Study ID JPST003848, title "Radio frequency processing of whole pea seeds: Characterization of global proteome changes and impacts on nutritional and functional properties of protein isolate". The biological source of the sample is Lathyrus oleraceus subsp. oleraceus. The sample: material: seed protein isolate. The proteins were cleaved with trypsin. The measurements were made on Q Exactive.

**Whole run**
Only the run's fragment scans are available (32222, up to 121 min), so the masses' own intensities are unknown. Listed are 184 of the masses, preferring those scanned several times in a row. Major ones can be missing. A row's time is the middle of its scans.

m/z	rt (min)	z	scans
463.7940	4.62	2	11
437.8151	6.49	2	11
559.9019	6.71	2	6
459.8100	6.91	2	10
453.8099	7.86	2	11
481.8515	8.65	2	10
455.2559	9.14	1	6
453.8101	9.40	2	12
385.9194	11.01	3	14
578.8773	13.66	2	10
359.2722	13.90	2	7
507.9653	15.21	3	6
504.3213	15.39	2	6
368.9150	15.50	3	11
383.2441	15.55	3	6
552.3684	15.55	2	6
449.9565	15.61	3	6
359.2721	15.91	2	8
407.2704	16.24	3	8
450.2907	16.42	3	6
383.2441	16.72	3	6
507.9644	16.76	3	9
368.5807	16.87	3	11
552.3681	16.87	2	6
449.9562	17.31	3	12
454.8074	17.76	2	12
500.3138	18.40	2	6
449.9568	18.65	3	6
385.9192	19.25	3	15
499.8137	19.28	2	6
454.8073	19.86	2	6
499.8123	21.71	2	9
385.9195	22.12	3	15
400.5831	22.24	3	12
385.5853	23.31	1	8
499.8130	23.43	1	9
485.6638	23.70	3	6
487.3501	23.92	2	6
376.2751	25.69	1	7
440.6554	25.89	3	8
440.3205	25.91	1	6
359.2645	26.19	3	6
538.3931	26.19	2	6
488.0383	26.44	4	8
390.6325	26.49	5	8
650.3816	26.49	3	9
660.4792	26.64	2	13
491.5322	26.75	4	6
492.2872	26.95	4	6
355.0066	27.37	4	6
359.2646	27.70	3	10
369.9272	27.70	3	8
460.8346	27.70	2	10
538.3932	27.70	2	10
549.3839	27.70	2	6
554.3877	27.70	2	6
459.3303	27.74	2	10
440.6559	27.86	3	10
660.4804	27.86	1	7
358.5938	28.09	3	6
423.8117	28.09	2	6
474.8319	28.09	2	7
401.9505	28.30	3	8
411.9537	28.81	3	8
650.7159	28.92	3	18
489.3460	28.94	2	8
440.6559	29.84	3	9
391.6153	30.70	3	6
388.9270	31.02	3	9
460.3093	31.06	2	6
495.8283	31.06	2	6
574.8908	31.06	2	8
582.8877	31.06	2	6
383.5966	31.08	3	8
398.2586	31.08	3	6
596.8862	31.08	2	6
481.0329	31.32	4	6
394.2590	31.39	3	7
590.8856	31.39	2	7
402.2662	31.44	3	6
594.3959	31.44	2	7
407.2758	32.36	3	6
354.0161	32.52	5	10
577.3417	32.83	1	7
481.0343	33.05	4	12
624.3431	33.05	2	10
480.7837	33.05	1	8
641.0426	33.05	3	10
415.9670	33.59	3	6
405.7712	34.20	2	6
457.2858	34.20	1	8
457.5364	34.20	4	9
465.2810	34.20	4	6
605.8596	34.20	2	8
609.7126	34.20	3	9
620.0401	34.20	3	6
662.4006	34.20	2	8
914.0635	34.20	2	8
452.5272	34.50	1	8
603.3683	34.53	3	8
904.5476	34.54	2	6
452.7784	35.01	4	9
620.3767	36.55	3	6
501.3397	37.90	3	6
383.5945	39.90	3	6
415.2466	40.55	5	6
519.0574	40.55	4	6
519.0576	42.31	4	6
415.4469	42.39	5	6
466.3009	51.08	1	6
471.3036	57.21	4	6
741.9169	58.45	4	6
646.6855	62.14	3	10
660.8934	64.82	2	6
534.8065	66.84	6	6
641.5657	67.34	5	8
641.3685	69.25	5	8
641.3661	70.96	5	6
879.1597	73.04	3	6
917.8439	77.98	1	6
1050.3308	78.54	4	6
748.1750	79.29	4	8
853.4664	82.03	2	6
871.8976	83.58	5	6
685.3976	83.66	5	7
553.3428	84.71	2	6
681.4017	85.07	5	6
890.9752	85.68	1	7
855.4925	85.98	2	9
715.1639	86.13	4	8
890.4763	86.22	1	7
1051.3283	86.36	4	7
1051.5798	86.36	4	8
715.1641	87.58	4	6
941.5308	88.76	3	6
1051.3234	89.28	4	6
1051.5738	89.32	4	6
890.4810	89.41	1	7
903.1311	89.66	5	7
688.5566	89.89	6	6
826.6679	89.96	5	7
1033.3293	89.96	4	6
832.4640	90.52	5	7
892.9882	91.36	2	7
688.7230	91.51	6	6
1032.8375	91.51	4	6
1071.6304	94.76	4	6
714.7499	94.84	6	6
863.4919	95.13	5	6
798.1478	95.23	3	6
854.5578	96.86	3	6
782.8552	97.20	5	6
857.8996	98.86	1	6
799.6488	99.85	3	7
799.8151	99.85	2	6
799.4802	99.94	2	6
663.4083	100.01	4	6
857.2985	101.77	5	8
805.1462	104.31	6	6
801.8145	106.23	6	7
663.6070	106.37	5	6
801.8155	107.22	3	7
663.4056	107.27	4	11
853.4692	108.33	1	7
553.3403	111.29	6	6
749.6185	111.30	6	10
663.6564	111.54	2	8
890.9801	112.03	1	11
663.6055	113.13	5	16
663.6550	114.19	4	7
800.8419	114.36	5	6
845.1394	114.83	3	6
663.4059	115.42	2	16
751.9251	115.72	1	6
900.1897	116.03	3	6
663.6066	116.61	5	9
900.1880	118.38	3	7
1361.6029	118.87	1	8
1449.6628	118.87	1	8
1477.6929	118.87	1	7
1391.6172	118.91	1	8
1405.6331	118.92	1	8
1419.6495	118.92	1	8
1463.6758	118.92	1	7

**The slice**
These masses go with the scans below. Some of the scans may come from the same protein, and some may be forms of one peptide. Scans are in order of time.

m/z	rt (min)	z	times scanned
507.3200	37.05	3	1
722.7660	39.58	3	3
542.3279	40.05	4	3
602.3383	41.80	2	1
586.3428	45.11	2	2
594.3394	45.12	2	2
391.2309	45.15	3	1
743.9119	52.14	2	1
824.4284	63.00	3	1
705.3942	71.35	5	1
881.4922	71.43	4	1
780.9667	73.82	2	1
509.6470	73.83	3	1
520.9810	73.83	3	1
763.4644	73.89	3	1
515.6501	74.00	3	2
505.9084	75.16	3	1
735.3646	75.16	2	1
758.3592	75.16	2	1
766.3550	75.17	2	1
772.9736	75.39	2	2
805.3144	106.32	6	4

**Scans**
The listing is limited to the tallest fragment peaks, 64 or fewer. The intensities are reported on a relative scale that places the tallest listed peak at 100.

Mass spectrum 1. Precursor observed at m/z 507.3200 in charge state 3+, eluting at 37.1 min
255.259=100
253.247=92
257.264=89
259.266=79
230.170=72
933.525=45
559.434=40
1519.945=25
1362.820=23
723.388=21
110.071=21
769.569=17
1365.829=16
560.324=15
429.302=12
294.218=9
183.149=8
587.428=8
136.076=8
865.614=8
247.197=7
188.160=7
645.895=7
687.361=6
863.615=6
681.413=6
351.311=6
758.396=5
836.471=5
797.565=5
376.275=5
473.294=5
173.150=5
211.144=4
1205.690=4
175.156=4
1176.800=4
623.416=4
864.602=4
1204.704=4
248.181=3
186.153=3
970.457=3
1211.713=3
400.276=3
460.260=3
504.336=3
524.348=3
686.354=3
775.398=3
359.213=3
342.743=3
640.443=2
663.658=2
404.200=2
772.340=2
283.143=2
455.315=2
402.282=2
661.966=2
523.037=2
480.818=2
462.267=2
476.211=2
Interpretation: [TMT6plex]-K[TMT6plex]PIYSN[Ammonia-loss]K[TMT6plex]
Confidence: 75%
Assignments: 136.076 (imm. Y) | 230.170 (tag ion) | 294.218 (b1^2+) | 342.743 (b2^2+) | 376.275 (y1) | 473.294 (y2) | 480.818 (b4^2+) | 559.434 (a1) | 560.324 (y3) | 587.428 (b1) | 723.388 (y4) | 769.569 (a3) | 797.565 (b3) | 836.471 (y5) | 933.525 (y6) | 1519.945 (parent)

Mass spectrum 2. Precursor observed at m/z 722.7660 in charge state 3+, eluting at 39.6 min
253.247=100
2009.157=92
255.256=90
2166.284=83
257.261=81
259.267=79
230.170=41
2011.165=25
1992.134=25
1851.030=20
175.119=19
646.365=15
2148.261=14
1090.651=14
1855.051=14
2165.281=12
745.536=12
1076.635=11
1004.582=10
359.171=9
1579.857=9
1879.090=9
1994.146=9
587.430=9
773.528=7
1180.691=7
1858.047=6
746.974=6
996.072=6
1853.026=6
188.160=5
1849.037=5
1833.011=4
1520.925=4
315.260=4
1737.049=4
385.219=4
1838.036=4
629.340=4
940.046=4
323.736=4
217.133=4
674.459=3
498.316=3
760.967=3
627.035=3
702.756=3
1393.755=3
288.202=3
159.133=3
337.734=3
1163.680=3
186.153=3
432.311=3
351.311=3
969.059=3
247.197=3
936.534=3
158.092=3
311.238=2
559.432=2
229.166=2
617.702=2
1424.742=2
Interpretation: [TMT6plex]-K[TMT6plex]SVSSESK[TMT6plex]PFNLR
Confidence: 99%
Assignments: 158.092 (y1-NH3) | 175.119 (y1) | 230.170 (tag ion) | 288.202 (y2) | 337.734 (b2^2+) | 385.219 (y3-NH3) | 559.432 (a1) | 587.430 (b1) | 629.340 (y5-NH3) | 646.365 (y5) | 674.459 (b2) | 745.536 (a3) | 760.967 (b8^2+) | 773.528 (b3) | 940.046 (b11^2+) | 1076.635 (b6) | 1090.651 (y7) | 1163.680 (b7) | 1393.755 (y10) | 1520.925 (b8) | 1579.857 (y12) | 1879.090 (b11) | 2166.284 (parent)

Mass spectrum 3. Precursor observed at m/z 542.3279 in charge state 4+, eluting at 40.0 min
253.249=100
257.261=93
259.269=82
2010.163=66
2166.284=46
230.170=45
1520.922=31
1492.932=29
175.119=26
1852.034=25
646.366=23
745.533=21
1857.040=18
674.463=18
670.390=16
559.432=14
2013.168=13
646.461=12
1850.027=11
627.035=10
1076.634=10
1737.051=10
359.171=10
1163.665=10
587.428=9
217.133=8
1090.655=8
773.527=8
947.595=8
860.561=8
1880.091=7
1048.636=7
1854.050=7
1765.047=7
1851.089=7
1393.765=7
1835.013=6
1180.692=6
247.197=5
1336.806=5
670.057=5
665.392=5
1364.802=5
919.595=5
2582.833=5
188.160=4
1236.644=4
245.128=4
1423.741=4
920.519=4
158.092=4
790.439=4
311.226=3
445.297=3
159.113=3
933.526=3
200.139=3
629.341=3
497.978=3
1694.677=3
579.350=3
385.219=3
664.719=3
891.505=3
Same neutral mass as scan 2, in a different charge state and at about the same time. Recurring here: scan 2's b3, b6, b7, b8, y1, y5, y7 and y10.
Interpretation: [TMT6plex]-K[TMT6plex]SVSSESK[TMT6plex]PFNLR
Confidence: 99%
Assignments: 158.092 (y1-NH3) | 175.119 (y1) | 230.170 (tag ion) | 359.171 (int PFN) | 385.219 (y3-NH3) | 559.432 (a1) | 587.428 (b1) | 627.035 (b11^3+) | 629.341 (y5-NH3) | 646.366 (y5) | 646.461 (a2) | 674.463 (b2) | 745.533 (a3) | 773.527 (b3) | 790.439 (y12^2+) | 860.561 (b4) | 919.595 (a5) | 947.595 (b5) | 1048.636 (a6) | 1076.634 (b6) | 1090.655 (y7) | 1163.665 (b7) | 1393.765 (y10) | 1492.932 (a8) | 1520.922 (b8) | 1737.051 (a10) | 1765.047 (b10) | 2166.284 (parent)

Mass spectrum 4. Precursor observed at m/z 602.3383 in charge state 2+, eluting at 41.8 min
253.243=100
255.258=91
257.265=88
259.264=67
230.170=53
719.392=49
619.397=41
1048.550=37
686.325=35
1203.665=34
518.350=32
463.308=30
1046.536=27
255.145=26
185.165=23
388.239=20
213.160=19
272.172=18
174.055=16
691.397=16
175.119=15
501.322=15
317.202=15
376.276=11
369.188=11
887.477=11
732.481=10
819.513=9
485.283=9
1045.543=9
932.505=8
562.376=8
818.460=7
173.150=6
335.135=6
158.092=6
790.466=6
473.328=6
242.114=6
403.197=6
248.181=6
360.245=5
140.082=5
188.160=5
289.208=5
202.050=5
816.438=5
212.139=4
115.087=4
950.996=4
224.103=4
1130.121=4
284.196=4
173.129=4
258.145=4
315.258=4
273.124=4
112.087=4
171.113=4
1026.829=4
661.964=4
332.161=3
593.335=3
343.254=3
Interpretation: [TMT6plex]-SALW[Dioxidation]VNPR
Confidence: 90%
Assignments: 112.087 (imm. R-NH3) | 158.092 (y1-NH3) | 175.119 (y1) | 230.170 (tag ion) | 255.145 (y2-NH3) | 272.172 (y2) | 289.208 (a1) | 317.202 (b1) | 360.245 (a2) | 369.188 (y3-NH3) | 388.239 (b2) | 403.197 (int ALW[Dioxidation]) | 473.328 (a3) | 485.283 (y4) | 501.322 (b3) | 593.335 (parent-H2O^2+) | 686.325 (y5-NH3) | 691.397 (a4) | 719.392 (b4) | 790.466 (a5) | 816.438 (y6) | 818.460 (b5) | 887.477 (y7) | 932.505 (b6) | 1203.665 (parent)

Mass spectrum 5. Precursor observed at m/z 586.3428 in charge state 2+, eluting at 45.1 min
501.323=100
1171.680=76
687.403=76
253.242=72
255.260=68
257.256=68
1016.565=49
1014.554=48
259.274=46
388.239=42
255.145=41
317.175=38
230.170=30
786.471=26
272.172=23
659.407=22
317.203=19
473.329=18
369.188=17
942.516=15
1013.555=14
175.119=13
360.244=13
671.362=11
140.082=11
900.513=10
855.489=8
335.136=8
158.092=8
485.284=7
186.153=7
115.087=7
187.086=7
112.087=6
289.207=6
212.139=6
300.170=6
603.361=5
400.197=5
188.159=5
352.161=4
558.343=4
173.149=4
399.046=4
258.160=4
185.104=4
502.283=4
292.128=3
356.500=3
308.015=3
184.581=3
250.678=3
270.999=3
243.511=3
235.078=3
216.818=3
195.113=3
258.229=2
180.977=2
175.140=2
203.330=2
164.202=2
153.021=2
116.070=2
Against scan 4, this peptide measures about 31.99 Da lighter. Shared peaks include scan 4's b1, b2, b3, y1, y2 and y4. Shifted by that mass: that scan's b4 to 687.403, b5 to 786.471, b6 to 900.513, y7 to 855.489.
Interpretation: [TMT6plex]-SALWVNPR
Confidence: 99%
Assignments: 112.087 (imm. R-NH3) | 158.092 (y1-NH3) | 175.119 (y1) | 230.170 (tag ion) | 255.145 (y2-NH3) | 272.172 (y2) | 289.207 (a1) | 317.203 (b1) | 360.244 (a2) | 369.188 (y3-NH3) | 388.239 (b2) | 400.197 (int WVN) | 473.329 (a3) | 485.284 (y4) | 501.323 (b3) | 659.407 (a4) | 671.362 (y5) | 687.403 (b4) | 786.471 (b5) | 855.489 (y7) | 900.513 (b6) | 1171.680 (parent)

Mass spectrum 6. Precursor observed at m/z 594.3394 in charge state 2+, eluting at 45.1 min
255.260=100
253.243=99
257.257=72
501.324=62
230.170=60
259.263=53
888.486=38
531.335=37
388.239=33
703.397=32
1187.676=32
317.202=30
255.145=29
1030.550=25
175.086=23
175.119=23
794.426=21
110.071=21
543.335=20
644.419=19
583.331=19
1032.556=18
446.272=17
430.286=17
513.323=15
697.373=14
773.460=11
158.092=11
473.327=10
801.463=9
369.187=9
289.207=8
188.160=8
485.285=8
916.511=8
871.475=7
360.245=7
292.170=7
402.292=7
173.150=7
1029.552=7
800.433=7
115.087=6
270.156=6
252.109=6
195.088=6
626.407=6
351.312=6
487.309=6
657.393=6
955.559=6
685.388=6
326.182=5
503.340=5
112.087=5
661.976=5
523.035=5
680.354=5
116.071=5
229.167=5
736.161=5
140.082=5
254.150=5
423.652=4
Relative to scan 5, this peptide measures about 15.99 Da heavier. Shared peaks include that scan's b1, b2, b3, y1 and y4. Moved by the same mass: scan 5's b4 to 703.397, b6 to 916.511, y7 to 871.475.
Interpretation: [TMT6plex]-SALW[Oxidation]VNPR
Confidence: 90%
Assignments: 112.087 (imm. R-NH3) | 158.092 (y1-NH3) | 175.119 (y1) | 230.170 (tag ion) | 255.145 (y2-NH3) | 289.207 (a1) | 317.202 (b1) | 360.245 (a2) | 369.187 (y3-NH3) | 388.239 (b2) | 473.327 (a3) | 485.285 (y4) | 501.324 (b3) | 685.388 (b4-H2O) | 703.397 (b4) | 800.433 (y6) | 871.475 (y7) | 916.511 (b6) | 1187.676 (parent)

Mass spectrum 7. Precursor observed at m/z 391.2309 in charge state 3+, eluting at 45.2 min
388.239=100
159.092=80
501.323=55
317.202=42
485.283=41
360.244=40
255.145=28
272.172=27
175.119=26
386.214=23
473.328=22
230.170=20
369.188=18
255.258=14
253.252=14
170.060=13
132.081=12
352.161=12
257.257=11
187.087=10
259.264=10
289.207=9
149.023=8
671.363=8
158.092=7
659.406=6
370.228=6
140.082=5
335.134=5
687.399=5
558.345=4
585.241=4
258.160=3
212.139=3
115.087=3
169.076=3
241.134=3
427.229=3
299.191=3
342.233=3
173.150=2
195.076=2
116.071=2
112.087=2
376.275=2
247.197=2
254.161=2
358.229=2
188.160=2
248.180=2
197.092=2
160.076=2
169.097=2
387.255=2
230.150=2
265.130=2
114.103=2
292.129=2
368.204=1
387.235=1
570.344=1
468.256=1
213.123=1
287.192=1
Same neutral mass as scan 5, at another charge and at about the same time. Recurring here: that scan's b1, b2, b3, b4, y1, y2, y4 and y5.
Interpretation: [TMT6plex]-SALWVNPR
Confidence: 99%
Assignments: 112.087 (imm. R-NH3) | 158.092 (y1-NH3) | 159.092 (imm. W) | 175.119 (y1) | 230.170 (tag ion) | 254.161 (y2-H2O) | 255.145 (y2-NH3) | 272.172 (y2) | 289.207 (a1) | 317.202 (b1) | 360.244 (a2) | 368.204 (y3-H2O) | 369.188 (y3-NH3) | 370.228 (b2-H2O) | 386.214 (y3) | 388.239 (b2) | 468.256 (y4-NH3) | 473.328 (a3) | 485.283 (y4) | 501.323 (b3) | 659.406 (a4) | 671.363 (y5) | 687.399 (b4)

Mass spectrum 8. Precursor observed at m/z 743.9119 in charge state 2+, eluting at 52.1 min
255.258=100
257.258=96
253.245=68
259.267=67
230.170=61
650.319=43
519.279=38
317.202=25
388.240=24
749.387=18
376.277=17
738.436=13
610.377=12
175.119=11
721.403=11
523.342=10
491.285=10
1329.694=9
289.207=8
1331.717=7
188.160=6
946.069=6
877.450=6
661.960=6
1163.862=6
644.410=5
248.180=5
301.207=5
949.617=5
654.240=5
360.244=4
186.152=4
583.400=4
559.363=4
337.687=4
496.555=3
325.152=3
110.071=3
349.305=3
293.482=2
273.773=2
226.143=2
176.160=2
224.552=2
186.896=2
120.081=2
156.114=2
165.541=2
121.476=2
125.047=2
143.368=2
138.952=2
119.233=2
Interpretation: [TMT6plex]-SAMMVQSFK[TMT6plex]
Confidence: 99%
Assignments: 120.081 (imm. F) | 230.170 (tag ion) | 289.207 (a1) | 317.202 (b1) | 360.244 (a2) | 376.277 (y1) | 388.240 (b2) | 491.285 (a3) | 519.279 (b3) | 523.342 (y2) | 610.377 (y3) | 650.319 (b4) | 721.403 (y4-NH3) | 738.436 (y4) | 749.387 (b5) | 877.450 (b6)

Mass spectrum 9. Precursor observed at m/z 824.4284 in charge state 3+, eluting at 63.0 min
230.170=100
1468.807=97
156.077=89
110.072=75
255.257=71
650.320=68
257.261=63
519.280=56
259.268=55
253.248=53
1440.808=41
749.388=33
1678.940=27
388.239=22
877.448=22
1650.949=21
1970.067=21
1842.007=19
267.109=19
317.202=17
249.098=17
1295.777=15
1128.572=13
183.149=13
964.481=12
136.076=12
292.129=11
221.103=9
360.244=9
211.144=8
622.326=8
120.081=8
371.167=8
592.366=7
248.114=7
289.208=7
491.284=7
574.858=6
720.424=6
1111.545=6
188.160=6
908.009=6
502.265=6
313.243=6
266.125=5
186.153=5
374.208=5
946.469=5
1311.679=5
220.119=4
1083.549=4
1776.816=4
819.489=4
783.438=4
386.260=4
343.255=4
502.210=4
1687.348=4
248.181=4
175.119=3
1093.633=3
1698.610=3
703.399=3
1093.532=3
Against scan 8, the neutral mass is about 984.45 Da heavier. The peaks in common include that scan's b1, b2, b3, b4, b5 and b6.
Interpretation: [TMT6plex]-SAMMVQSFK[TMT6plex]PIYQMSQH
Confidence: 99%
Assignments: 110.072 (imm. H) | 120.081 (imm. F) | 136.076 (imm. Y) | 156.077 (y1) | 183.149 (int PI-CO) | 211.144 (int PI) | 230.170 (tag ion) | 266.125 (y2-H2O) | 267.109 (y2-NH3) | 289.208 (a1) | 292.129 (int YQ) | 317.202 (b1) | 360.244 (a2) | 371.167 (y3) | 374.208 (int PIY) | 388.239 (b2) | 491.284 (a3) | 502.210 (y4) | 502.265 (int PIYQ) | 519.280 (b3) | 592.366 (int SFK[TMT6plex]) | 622.326 (a4) | 650.320 (b4) | 720.424 (int QSFK[TMT6plex]) | 749.388 (b5) | 783.438 (b10^2+) | 877.448 (b6) | 946.469 (b7-H2O) | 964.481 (b7) | 1083.549 (a8) | 1093.532 (b8-H2O) | 1111.545 (b8) | 1440.808 (a9) | 1468.807 (b9) | 1650.949 (a11) | 1678.940 (b11) | 1842.007 (b12) | 1970.067 (b13)

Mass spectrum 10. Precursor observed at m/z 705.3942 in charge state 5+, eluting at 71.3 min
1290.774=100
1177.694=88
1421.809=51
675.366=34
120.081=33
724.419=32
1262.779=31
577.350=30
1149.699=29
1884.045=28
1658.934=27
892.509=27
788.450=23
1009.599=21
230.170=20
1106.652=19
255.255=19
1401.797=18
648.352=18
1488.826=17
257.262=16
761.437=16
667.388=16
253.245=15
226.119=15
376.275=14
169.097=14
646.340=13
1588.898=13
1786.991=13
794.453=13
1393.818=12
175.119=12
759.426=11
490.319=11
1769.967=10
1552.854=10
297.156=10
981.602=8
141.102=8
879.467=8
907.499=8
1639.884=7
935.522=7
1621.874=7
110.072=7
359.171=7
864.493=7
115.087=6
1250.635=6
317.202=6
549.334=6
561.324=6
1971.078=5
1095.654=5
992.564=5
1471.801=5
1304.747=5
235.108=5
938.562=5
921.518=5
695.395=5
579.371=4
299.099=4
Interpretation: [TMT6plex]-GDRLPLGAPALMMSPQAVSPGLVRPDLLHER
Confidence: 99%
Assignments: 110.072 (imm. H) | 141.102 (int AP-CO) | 169.097 (int AP) | 175.119 (y1) | 226.119 (int PQ) | 230.170 (tag ion) | 297.156 (int PQA) | 667.388 (y5) | 794.453 (y14^2+) | 879.467 (y7) | 938.562 (b7) | 981.602 (a8) | 992.564 (b8-NH3) | 1009.599 (b8) | 1106.652 (b9) | 1149.699 (a10) | 1177.694 (b10) | 1262.779 (a11) | 1290.774 (b11) | 1304.747 (y11) | 1393.818 (a12) | 1401.797 (y12) | 1421.809 (b12) | 1471.801 (y13-NH3) | 1488.826 (y13) | 1552.854 (b13) | 1621.874 (b14-H2O) | 1639.884 (b14) | 1658.934 (y15) | 1769.967 (y16-NH3) | 1786.991 (y16) | 1884.045 (y17) | 1971.078 (y18)

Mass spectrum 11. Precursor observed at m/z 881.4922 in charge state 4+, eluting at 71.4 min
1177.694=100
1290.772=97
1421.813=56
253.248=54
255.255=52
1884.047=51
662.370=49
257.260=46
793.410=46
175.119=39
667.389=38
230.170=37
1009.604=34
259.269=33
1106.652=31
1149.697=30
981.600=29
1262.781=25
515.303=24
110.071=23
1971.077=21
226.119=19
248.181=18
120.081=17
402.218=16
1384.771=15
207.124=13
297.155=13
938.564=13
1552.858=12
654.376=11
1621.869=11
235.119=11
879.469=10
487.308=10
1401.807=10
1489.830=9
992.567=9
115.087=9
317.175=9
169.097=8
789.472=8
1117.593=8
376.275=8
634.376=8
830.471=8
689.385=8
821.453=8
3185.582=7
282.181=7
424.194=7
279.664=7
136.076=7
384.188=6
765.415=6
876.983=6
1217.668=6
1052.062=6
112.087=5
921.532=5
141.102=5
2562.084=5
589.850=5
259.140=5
Same neutral mass as scan 10, in a different charge state and at about the same time. Recurring here: that scan's b12, b13, y1, y5, y7, y12, y17 and y18.
Interpretation: [TMT6plex]-GDRLPLGAPALMMSPQAVSPGLVRPDLLHER
Confidence: 90%
Assignments: 110.071 (imm. H) | 112.087 (imm. R-NH3) | 141.102 (int AP-CO) | 169.097 (int AP) | 175.119 (y1) | 226.119 (int PQ) | 230.170 (tag ion) | 279.664 (b3^2+) | 282.181 (int PAL) | 297.155 (int PQA) | 384.188 (int SPQA) | 402.218 (b2) | 424.194 (y3-NH3) | 654.376 (b4-NH3) | 667.389 (y5) | 821.453 (y15-NH3^2+) | 876.983 (parent-H2O^4+) | 879.469 (y7) | 921.532 (b7-NH3) | 938.564 (b7) | 981.600 (a8) | 992.567 (b8-NH3) | 1009.604 (b8) | 1106.652 (b9) | 1149.697 (a10) | 1177.694 (b10) | 1262.781 (a11) | 1290.772 (b11) | 1384.771 (y12-NH3) | 1401.807 (y12) | 1421.813 (b12) | 1552.858 (b13) | 1621.869 (b14-H2O) | 1884.047 (y17) | 1971.077 (y18)

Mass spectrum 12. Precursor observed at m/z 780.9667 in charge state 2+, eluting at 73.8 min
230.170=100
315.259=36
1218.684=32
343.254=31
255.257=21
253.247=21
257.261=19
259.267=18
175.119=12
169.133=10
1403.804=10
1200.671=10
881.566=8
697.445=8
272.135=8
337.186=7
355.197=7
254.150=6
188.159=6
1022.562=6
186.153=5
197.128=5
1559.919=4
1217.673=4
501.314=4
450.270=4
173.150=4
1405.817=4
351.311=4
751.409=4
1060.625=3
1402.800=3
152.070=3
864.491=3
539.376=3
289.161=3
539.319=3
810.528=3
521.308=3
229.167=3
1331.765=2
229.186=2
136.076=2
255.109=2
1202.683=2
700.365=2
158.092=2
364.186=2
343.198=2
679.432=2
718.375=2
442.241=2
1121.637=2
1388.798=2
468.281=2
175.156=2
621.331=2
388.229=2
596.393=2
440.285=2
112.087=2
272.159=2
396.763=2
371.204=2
Interpretation: unidentified

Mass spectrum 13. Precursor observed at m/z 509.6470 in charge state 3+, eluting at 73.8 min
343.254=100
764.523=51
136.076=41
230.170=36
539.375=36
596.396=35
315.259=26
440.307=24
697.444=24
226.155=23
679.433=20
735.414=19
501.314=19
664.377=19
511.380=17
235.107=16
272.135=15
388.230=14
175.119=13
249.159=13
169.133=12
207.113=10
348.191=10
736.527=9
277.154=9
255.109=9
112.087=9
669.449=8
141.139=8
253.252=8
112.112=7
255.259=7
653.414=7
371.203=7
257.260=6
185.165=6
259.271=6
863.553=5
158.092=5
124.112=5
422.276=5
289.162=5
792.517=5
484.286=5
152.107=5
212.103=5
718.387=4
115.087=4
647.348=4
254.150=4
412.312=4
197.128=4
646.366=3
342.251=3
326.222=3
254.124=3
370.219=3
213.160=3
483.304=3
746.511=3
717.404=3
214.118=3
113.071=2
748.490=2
Interpretation: [TMT6plex]-LPVGT[Dehydrated]IAYLVNR
Confidence: 50%
Assignments: 112.087 (imm. R-NH3) | 136.076 (imm. Y) | 158.092 (y1-NH3) | 169.133 (int PV-CO) | 175.119 (y1) | 185.165 (int LV-CO) | 197.128 (int PV) | 207.113 (int AY-CO) | 213.160 (int LV) | 214.118 (int VN) | 230.170 (tag ion) | 235.107 (int AY) | 249.159 (int YL-CO) | 254.150 (int PVG) | 272.135 (y2-NH3) | 277.154 (int YL) | 289.162 (y2) | 315.259 (a1) | 343.254 (b1) | 348.191 (int IAY) | 370.219 (y3-H2O) | 371.203 (y3-NH3) | 388.230 (y3) | 412.312 (a2) | 440.307 (b2) | 483.304 (y4-H2O) | 484.286 (y4-NH3) | 501.314 (y4) | 511.380 (a3) | 539.375 (b3) | 596.396 (b4) | 647.348 (y5-NH3) | 664.377 (y5) | 679.433 (b5) | 718.387 (y6-NH3) | 735.414 (y6) | 764.523 (a6) | 792.517 (b6) | 863.553 (b7)

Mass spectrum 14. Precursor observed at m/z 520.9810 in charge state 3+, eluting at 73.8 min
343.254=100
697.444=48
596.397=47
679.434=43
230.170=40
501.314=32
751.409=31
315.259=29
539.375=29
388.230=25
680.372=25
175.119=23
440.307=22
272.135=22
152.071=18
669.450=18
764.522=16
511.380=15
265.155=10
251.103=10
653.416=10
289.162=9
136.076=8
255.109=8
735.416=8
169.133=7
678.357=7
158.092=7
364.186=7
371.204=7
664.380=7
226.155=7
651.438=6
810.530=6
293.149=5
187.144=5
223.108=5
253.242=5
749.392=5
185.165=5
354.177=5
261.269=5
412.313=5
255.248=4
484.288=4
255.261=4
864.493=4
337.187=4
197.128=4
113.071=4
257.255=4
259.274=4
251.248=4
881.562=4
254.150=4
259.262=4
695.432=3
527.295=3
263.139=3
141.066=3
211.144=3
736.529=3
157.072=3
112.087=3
Interpretation: not identified

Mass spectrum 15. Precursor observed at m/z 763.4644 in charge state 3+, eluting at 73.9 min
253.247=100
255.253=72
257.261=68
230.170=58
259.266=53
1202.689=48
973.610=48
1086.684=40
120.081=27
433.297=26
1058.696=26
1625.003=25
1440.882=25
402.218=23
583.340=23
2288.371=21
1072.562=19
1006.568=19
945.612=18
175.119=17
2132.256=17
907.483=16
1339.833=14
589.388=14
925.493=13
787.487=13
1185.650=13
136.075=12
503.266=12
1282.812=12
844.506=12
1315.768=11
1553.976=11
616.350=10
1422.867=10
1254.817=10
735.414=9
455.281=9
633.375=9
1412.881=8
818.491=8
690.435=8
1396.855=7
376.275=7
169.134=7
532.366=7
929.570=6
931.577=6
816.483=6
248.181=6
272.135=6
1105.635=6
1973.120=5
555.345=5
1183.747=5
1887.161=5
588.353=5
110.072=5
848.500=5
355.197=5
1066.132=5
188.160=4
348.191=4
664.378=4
Interpretation: [TMT6plex]-GDTIK[TMT6plex]LPVGTIAYLVNR
Confidence: 99%
Assignments: 136.075 (imm. Y) | 175.119 (y1) | 230.170 (tag ion) | 272.135 (y2-NH3) | 348.191 (int IAY) | 355.197 (int PVGT) | 402.218 (b2) | 503.266 (b3) | 588.353 (a4) | 616.350 (b4) | 664.378 (y5) | 735.414 (y6) | 848.500 (y7) | 945.612 (a5) | 973.610 (b5) | 1006.568 (y9) | 1058.696 (a6) | 1086.684 (b6) | 1105.635 (y10) | 1183.747 (b7) | 1202.689 (y11) | 1254.817 (a8) | 1282.812 (b8) | 1315.768 (y12) | 1339.833 (b9) | 1412.881 (a10) | 1422.867 (b10-H2O) | 1440.882 (b10) | 1553.976 (b11) | 1625.003 (b12) | 1887.161 (y15) | 2288.371 (parent)

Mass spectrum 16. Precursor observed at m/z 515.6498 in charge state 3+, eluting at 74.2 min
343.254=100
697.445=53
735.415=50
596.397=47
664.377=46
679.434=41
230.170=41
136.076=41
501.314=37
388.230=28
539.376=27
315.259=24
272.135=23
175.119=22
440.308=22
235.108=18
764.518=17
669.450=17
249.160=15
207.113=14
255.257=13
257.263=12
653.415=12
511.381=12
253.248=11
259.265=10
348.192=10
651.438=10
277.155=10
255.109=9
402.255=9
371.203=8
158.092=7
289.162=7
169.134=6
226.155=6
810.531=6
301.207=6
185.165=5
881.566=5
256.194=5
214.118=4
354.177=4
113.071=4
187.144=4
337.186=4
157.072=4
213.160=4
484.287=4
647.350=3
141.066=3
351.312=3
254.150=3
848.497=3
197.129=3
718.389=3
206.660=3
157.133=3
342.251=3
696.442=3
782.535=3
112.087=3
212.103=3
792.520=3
Relative to scan 15, this peptide measures about 743.44 Da lighter. Recurring here: that scan's y1, y5, y6 and y7. Shifted by that mass: that scan's b7 to 440.308 (b2 here), b8 to 539.376 (b3 here), b9 to 596.397 (b4 here), b10 to 697.445 (b5 here), b11 to 810.531 (b6 here).
Interpretation: [TMT6plex]-LPVGTIAYLVNR
Confidence: 99%
Assignments: 112.087 (imm. R-NH3) | 136.076 (imm. Y) | 158.092 (y1-NH3) | 169.134 (int PV-CO) | 175.119 (y1) | 185.165 (int LV-CO) | 197.129 (int PV) | 207.113 (int AY-CO) | 213.160 (int LV) | 214.118 (int VN) | 230.170 (tag ion) | 235.108 (int AY) | 249.160 (int YL-CO) | 254.150 (int PVG) | 272.135 (y2-NH3) | 277.155 (int YL) | 289.162 (y2) | 315.259 (a1) | 343.254 (b1) | 348.192 (int IAY) | 371.203 (y3-NH3) | 388.230 (y3) | 440.308 (b2) | 484.287 (y4-NH3) | 501.314 (y4) | 511.381 (a3) | 539.376 (b3) | 596.397 (b4) | 647.350 (y5-NH3) | 664.377 (y5) | 669.450 (a5) | 679.434 (b5-H2O) | 697.445 (b5) | 718.389 (y6-NH3) | 735.415 (y6) | 782.535 (a6) | 792.520 (b6-H2O) | 810.531 (b6) | 848.497 (y7) | 881.566 (b7)

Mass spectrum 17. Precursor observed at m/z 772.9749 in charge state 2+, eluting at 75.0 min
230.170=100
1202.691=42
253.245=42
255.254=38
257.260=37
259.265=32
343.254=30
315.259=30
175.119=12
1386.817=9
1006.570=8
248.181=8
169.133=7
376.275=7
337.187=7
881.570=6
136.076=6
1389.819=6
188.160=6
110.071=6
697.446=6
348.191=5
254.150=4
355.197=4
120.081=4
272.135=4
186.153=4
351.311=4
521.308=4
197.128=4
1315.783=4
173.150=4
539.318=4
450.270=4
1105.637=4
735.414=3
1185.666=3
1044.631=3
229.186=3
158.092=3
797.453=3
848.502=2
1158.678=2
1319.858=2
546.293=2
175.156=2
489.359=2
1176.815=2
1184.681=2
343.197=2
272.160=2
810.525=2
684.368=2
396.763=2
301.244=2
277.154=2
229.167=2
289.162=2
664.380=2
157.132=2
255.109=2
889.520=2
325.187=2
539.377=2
The same neutral mass as scan 16, at another charge. The peaks in common include scan 16's b5, b6, b7, y1, y2, y5, y6 and y7.
Interpretation: [TMT6plex]-LPVGTIAYLVNR
Confidence: 99%
Assignments: 136.076 (imm. Y) | 158.092 (y1-NH3) | 175.119 (y1) | 230.170 (tag ion) | 254.150 (int PVG) | 272.135 (y2-NH3) | 272.160 (int GTI) | 289.162 (y2) | 315.259 (a1) | 343.197 (int GTIA) | 343.254 (b1) | 348.191 (int IAY) | 355.197 (int PVGT) | 539.318 (int PVGTIA) | 539.377 (b3) | 664.380 (y5) | 697.446 (b5) | 735.414 (y6) | 810.525 (b6) | 848.502 (y7) | 881.570 (b7) | 1006.570 (y9) | 1044.631 (b8) | 1105.637 (y10) | 1184.681 (y11-H2O) | 1185.666 (y11-NH3) | 1202.691 (y11)

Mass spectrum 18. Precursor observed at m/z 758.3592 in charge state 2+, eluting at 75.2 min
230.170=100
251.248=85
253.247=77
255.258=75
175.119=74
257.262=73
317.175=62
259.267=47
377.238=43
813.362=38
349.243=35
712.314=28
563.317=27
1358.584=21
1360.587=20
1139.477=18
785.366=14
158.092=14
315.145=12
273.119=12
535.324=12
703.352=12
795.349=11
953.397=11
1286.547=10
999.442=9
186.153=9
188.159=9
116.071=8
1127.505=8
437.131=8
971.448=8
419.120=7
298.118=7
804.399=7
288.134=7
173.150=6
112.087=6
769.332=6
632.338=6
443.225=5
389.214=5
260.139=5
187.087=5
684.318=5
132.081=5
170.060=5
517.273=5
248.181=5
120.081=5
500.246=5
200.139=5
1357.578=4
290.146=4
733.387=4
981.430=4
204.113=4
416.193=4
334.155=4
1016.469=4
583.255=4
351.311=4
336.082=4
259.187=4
Interpretation: [+229.1629]-FWC[+45.9877]TWQVDR
Confidence: 90%
Assignments: 112.087 (imm. R-NH3) | 120.081 (imm. F) | 158.092 (y1-NH3) | 175.119 (y1) | 230.170 (tag ion) | 273.119 (y2-NH3) | 290.146 (y2) | 349.243 (a1) | 377.238 (b1) | 389.214 (y3) | 416.193 (int TWQ) | 419.120 (int WC[+45.9877]T-H2O) | 437.131 (int WC[+45.9877]T) | 500.246 (y4-NH3) | 517.273 (y4) | 535.324 (a2) | 563.317 (b2) | 684.318 (a3) | 703.352 (y5) | 712.314 (b3) | 785.366 (a4) | 795.349 (b4-H2O) | 804.399 (y6) | 813.362 (b4) | 953.397 (y7) | 971.448 (a5) | 981.430 (b5-H2O) | 999.442 (b5) | 1127.505 (b6) | 1139.477 (y8)

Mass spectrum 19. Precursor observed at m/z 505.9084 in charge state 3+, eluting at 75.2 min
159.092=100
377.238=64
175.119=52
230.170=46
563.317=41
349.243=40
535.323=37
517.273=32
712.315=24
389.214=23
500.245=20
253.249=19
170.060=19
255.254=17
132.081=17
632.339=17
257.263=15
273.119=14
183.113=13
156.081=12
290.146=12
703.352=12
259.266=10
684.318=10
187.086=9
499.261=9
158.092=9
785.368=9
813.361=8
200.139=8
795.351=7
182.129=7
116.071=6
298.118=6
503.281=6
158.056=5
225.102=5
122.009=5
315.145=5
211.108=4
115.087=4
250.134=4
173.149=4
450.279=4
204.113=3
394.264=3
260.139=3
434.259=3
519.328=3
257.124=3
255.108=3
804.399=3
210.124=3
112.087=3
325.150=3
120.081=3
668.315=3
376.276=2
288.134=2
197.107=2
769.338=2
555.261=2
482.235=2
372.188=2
Same neutral mass as scan 18, in a different charge state and at about the same time. Shared peaks include that scan's b3, b4, y1, y2, y3, y4, y5 and y6.
Interpretation: [+229.1629]-FWC[+45.9877]TWQVDR
Confidence: 90%
Assignments: 112.087 (imm. R-NH3) | 120.081 (imm. F) | 158.092 (y1-NH3) | 159.092 (imm. W) | 175.119 (y1) | 230.170 (tag ion) | 250.134 (y4-H2O^2+) | 260.139 (int TW-CO) | 273.119 (y2-NH3) | 288.134 (int TW) | 290.146 (y2) | 315.145 (int WQ) | 349.243 (a1) | 372.188 (y3-NH3) | 377.238 (b1) | 389.214 (y3) | 499.261 (y4-H2O) | 500.245 (y4-NH3) | 517.273 (y4) | 535.323 (a2) | 563.317 (b2) | 684.318 (a3) | 703.352 (y5) | 712.315 (b3) | 785.368 (a4) | 795.351 (b4-H2O) | 804.399 (y6) | 813.361 (b4)

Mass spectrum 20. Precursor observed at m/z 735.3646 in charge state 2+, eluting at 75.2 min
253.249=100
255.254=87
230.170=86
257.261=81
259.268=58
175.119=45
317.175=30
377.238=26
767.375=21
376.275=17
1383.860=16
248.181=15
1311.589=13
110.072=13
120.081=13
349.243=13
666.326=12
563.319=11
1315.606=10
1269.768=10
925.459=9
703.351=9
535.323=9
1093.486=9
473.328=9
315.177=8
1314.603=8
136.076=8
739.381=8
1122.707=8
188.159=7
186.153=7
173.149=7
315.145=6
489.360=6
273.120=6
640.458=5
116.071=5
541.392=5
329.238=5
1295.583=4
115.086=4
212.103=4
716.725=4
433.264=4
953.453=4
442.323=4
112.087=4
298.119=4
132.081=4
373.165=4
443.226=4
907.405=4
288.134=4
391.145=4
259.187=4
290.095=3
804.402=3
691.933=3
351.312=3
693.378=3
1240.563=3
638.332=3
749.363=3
Relative to scan 19, this peptide measures about 45.99 Da lighter. Recurring here: scan 19's b1, b2, y1, y5 and y6. Shifted by that mass: that scan's b3 to 666.326, b4 to 767.375.
Interpretation: [+229.1629]-FWCTWQVDR
Confidence: 85%
Assignments: 112.087 (imm. R-NH3) | 120.081 (imm. F) | 175.119 (y1) | 230.170 (tag ion) | 273.120 (y2-NH3) | 349.243 (a1) | 377.238 (b1) | 391.145 (int WCT) | 535.323 (a2) | 563.319 (b2) | 638.332 (a3) | 666.326 (b3) | 703.351 (y5) | 739.381 (a4) | 749.363 (b4-H2O) | 767.375 (b4) | 804.402 (y6) | 907.405 (y7) | 925.459 (a5) | 953.453 (b5) | 1093.486 (y8)

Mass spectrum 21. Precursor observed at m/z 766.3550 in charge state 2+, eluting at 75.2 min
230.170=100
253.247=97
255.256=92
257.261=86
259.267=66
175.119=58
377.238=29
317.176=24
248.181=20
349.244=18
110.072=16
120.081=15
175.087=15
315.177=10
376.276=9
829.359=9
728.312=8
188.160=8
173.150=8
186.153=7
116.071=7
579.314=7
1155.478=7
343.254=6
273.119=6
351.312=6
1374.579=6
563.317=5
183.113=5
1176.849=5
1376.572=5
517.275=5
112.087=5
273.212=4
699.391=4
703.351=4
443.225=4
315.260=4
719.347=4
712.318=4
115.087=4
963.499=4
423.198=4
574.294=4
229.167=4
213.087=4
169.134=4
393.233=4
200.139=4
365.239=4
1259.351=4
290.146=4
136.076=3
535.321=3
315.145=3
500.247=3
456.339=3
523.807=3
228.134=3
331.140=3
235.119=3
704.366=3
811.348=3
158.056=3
Interpretation: [+229.1629]-FW[+15.9949]C[+45.9877]TWQVDR
Confidence: 40%
Assignments: 112.087 (imm. R-NH3) | 120.081 (imm. F) | 175.119 (y1) | 230.170 (tag ion) | 273.119 (y2-NH3) | 290.146 (y2) | 349.244 (a1) | 377.238 (b1) | 500.247 (y4-NH3) | 517.275 (y4) | 579.314 (b2) | 703.351 (y5) | 728.312 (b3) | 811.348 (b4-H2O) | 829.359 (b4) | 1155.478 (y8)

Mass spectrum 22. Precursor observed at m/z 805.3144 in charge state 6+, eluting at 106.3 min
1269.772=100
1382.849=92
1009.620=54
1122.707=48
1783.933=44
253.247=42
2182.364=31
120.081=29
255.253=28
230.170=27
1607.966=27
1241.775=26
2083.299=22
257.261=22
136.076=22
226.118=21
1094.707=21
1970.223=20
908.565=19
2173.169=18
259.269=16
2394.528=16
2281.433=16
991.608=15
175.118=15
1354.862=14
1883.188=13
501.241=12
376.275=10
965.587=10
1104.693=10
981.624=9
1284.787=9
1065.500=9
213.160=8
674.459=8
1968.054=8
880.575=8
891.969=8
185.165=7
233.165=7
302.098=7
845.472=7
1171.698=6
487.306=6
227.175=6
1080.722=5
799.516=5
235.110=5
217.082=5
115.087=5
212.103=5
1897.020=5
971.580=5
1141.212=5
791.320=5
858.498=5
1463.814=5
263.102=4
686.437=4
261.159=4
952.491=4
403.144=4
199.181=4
Interpretation: [TMT6plex]-SK[TMT6plex]PHTIFLPQYTDADFILVVLSGK[TMT6plex]AILTVLK[TMT6plex]PNDR
Confidence: 99%
Assignments: 120.081 (imm. F) | 136.076 (imm. Y) | 175.118 (y1) | 185.165 (int LV-CO) | 199.181 (int IL-CO) | 212.103 (int PN) | 213.160 (int LV) | 217.082 (int TD) | 226.118 (int PQ) | 227.175 (int IL) | 230.170 (tag ion) | 233.165 (int IF-CO) | 261.159 (int IF) | 263.102 (int DF) | 302.098 (int DAD) | 403.144 (int TDAD) | 501.241 (y4) | 674.459 (b2) | 858.498 (y5) | 880.575 (a4) | 908.565 (b4) | 971.580 (y6) | 981.624 (a5) | 991.608 (b5-H2O) | 1009.620 (b5) | 1094.707 (a6) | 1104.693 (b6-H2O) | 1122.707 (b6) | 1141.212 (y17^2+) | 1171.698 (y8) | 1241.775 (a7) | 1269.772 (b7) | 1284.787 (y9) | 1354.862 (a8) | 1382.849 (b8) | 1463.814 (b22-H2O^2+) | 1607.966 (b10) | 1883.188 (y13) | 1970.223 (y14) | 2083.299 (y15) | 2173.169 (b15) | 2182.364 (y16) | 2281.433 (y17) | 2394.528 (y18)

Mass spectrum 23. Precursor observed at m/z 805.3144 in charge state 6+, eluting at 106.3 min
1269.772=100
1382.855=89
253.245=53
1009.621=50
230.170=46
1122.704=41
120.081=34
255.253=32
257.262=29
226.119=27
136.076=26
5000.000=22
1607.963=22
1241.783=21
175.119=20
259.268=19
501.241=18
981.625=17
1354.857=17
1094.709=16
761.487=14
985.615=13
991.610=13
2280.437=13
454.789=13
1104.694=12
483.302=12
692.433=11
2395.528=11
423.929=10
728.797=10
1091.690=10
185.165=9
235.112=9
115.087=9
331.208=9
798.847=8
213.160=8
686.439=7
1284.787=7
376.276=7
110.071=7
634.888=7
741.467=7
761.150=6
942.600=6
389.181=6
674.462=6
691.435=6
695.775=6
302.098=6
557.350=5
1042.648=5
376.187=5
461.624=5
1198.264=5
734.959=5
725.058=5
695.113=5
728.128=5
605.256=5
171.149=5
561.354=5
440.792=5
Same precursor as scan 22 and at about the same time. The peaks in common include scan 22's b5, b6, b7, b8, b10, y1, y4 and y9.
Interpretation: [TMT6plex]-SK[TMT6plex]PHTIFLPQYTDADFILVVLSGK[TMT6plex]AILTVLK[TMT6plex]PNDR
Confidence: 99%
Assignments: 110.071 (imm. H) | 120.081 (imm. F) | 136.076 (imm. Y) | 175.119 (y1) | 185.165 (int LV-CO) | 213.160 (int LV) | 226.119 (int PQ) | 230.170 (tag ion) | 302.098 (int DAD) | 376.187 (int DFI) | 389.181 (int PQY) | 423.929 (b7^3+) | 454.789 (b4^2+) | 461.624 (b8^3+) | 501.241 (y4) | 605.256 (int PQYTD) | 674.462 (b2) | 695.113 (y15^3+) | 725.058 (b15^3+) | 728.128 (y16^3+) | 734.959 (y11^2+) | 761.150 (y17^3+) | 761.487 (y17^3+ M+1) | 798.847 (y18^3+) | 981.625 (a5) | 985.615 (y14^2+) | 991.610 (b5-H2O) | 1009.621 (b5) | 1091.690 (y16^2+) | 1094.709 (a6) | 1104.694 (b6-H2O) | 1122.704 (b6) | 1241.783 (a7) | 1269.772 (b7) | 1284.787 (y9) | 1354.857 (a8) | 1382.855 (b8) | 1607.963 (b10)

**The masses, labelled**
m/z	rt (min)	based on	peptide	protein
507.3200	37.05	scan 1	[TMT6plex]-K[TMT6plex]PIYSN[Ammonia-loss]K[TMT6plex] (uncertain)	Cupin type-1 domain-containing protein (A0A9D4X1R0), if the peptide is right
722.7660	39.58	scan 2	[TMT6plex]-K[TMT6plex]SVSSESK[TMT6plex]PFNLR	Cupin type-1 domain-containing protein (A0A9D4X1R0)
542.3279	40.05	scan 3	[TMT6plex]-K[TMT6plex]SVSSESK[TMT6plex]PFNLR	Cupin type-1 domain-containing protein (A0A9D4X1R0)
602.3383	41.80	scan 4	[TMT6plex]-SALW[Dioxidation]VNPR	Oil body-associated protein 2A (A0A9D5BQ22)
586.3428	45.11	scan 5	[TMT6plex]-SALWVNPR	Oil body-associated protein 2A (A0A9D5BQ22)
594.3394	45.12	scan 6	[TMT6plex]-SALW[Oxidation]VNPR	Oil body-associated protein 2A (A0A9D5BQ22)
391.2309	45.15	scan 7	[TMT6plex]-SALWVNPR	Oil body-associated protein 2A (A0A9D5BQ22)
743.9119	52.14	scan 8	[TMT6plex]-SAMMVQSFK[TMT6plex]	Oil body-associated protein 2A (A0A9D5BQ22)
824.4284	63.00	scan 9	[TMT6plex]-SAMMVQSFK[TMT6plex]PIYQMSQH	Oil body-associated protein 2A (A0A9D5BQ22)
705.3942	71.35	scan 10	[TMT6plex]-GDRLPLGAPALMMSPQAVSPGLVRPDLLHER	Oil body-associated protein 2A (A0A9D5BQ22)
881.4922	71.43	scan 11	[TMT6plex]-GDRLPLGAPALMMSPQAVSPGLVRPDLLHER	Oil body-associated protein 2A (A0A9D5BQ22)
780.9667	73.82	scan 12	unknown	-
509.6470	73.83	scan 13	[TMT6plex]-LPVGT[Dehydrated]IAYLVNR (only a guess)	Cupin type-1 domain-containing protein (A0A9D4X1R0), if the peptide is right
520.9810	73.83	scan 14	unknown	-
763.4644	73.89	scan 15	[TMT6plex]-GDTIK[TMT6plex]LPVGTIAYLVNR	Cupin type-1 domain-containing protein (A0A9D4X1R0)
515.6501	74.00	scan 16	[TMT6plex]-LPVGTIAYLVNR	Cupin type-1 domain-containing protein (A0A9D4X1R0)
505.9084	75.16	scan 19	[+229.1629]-FWC[+45.9877]TWQVDR	Oil body-associated protein 2A (A0A9D5BQ22)
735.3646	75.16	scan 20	[+229.1629]-FWCTWQVDR	Oil body-associated protein 2A (A0A9D5BQ22)
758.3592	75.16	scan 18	[+229.1629]-FWC[+45.9877]TWQVDR	Oil body-associated protein 2A (A0A9D5BQ22)
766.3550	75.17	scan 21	[+229.1629]-FW[+15.9949]C[+45.9877]TWQVDR (only a guess)	Oil body-associated protein 2A (A0A9D5BQ22), if the peptide is right
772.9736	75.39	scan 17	[TMT6plex]-LPVGTIAYLVNR	Cupin type-1 domain-containing protein (A0A9D4X1R0)
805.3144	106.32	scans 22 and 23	[TMT6plex]-SK[TMT6plex]PHTIFLPQYTDADFILVVLSGK[TMT6plex]AILTVLK[TMT6plex]PNDR	Cupin type-1 domain-containing protein (A0A9D4X1R0)

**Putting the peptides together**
- Scans 2, 3, 15, 16, 17, 22 and 23: 4 peptides of Cupin type-1 domain-containing protein (KIW84_056028, A0A9D4X1R0). These scans cover residues 80-114, 122-138 and 245-257 of its 463 residues. Scans 1 and 13 may belong here too.
- Scans 4, 5, 6, 7, 8, 9, 10, 11, 18, 19 and 20: 5 peptides of Oil body-associated protein 2A (KIW84_015179, A0A9D5BQ22). These scans cover residues 34-50, 126-133 and 153-192 of its 246 residues. Scan 21 may belong here too.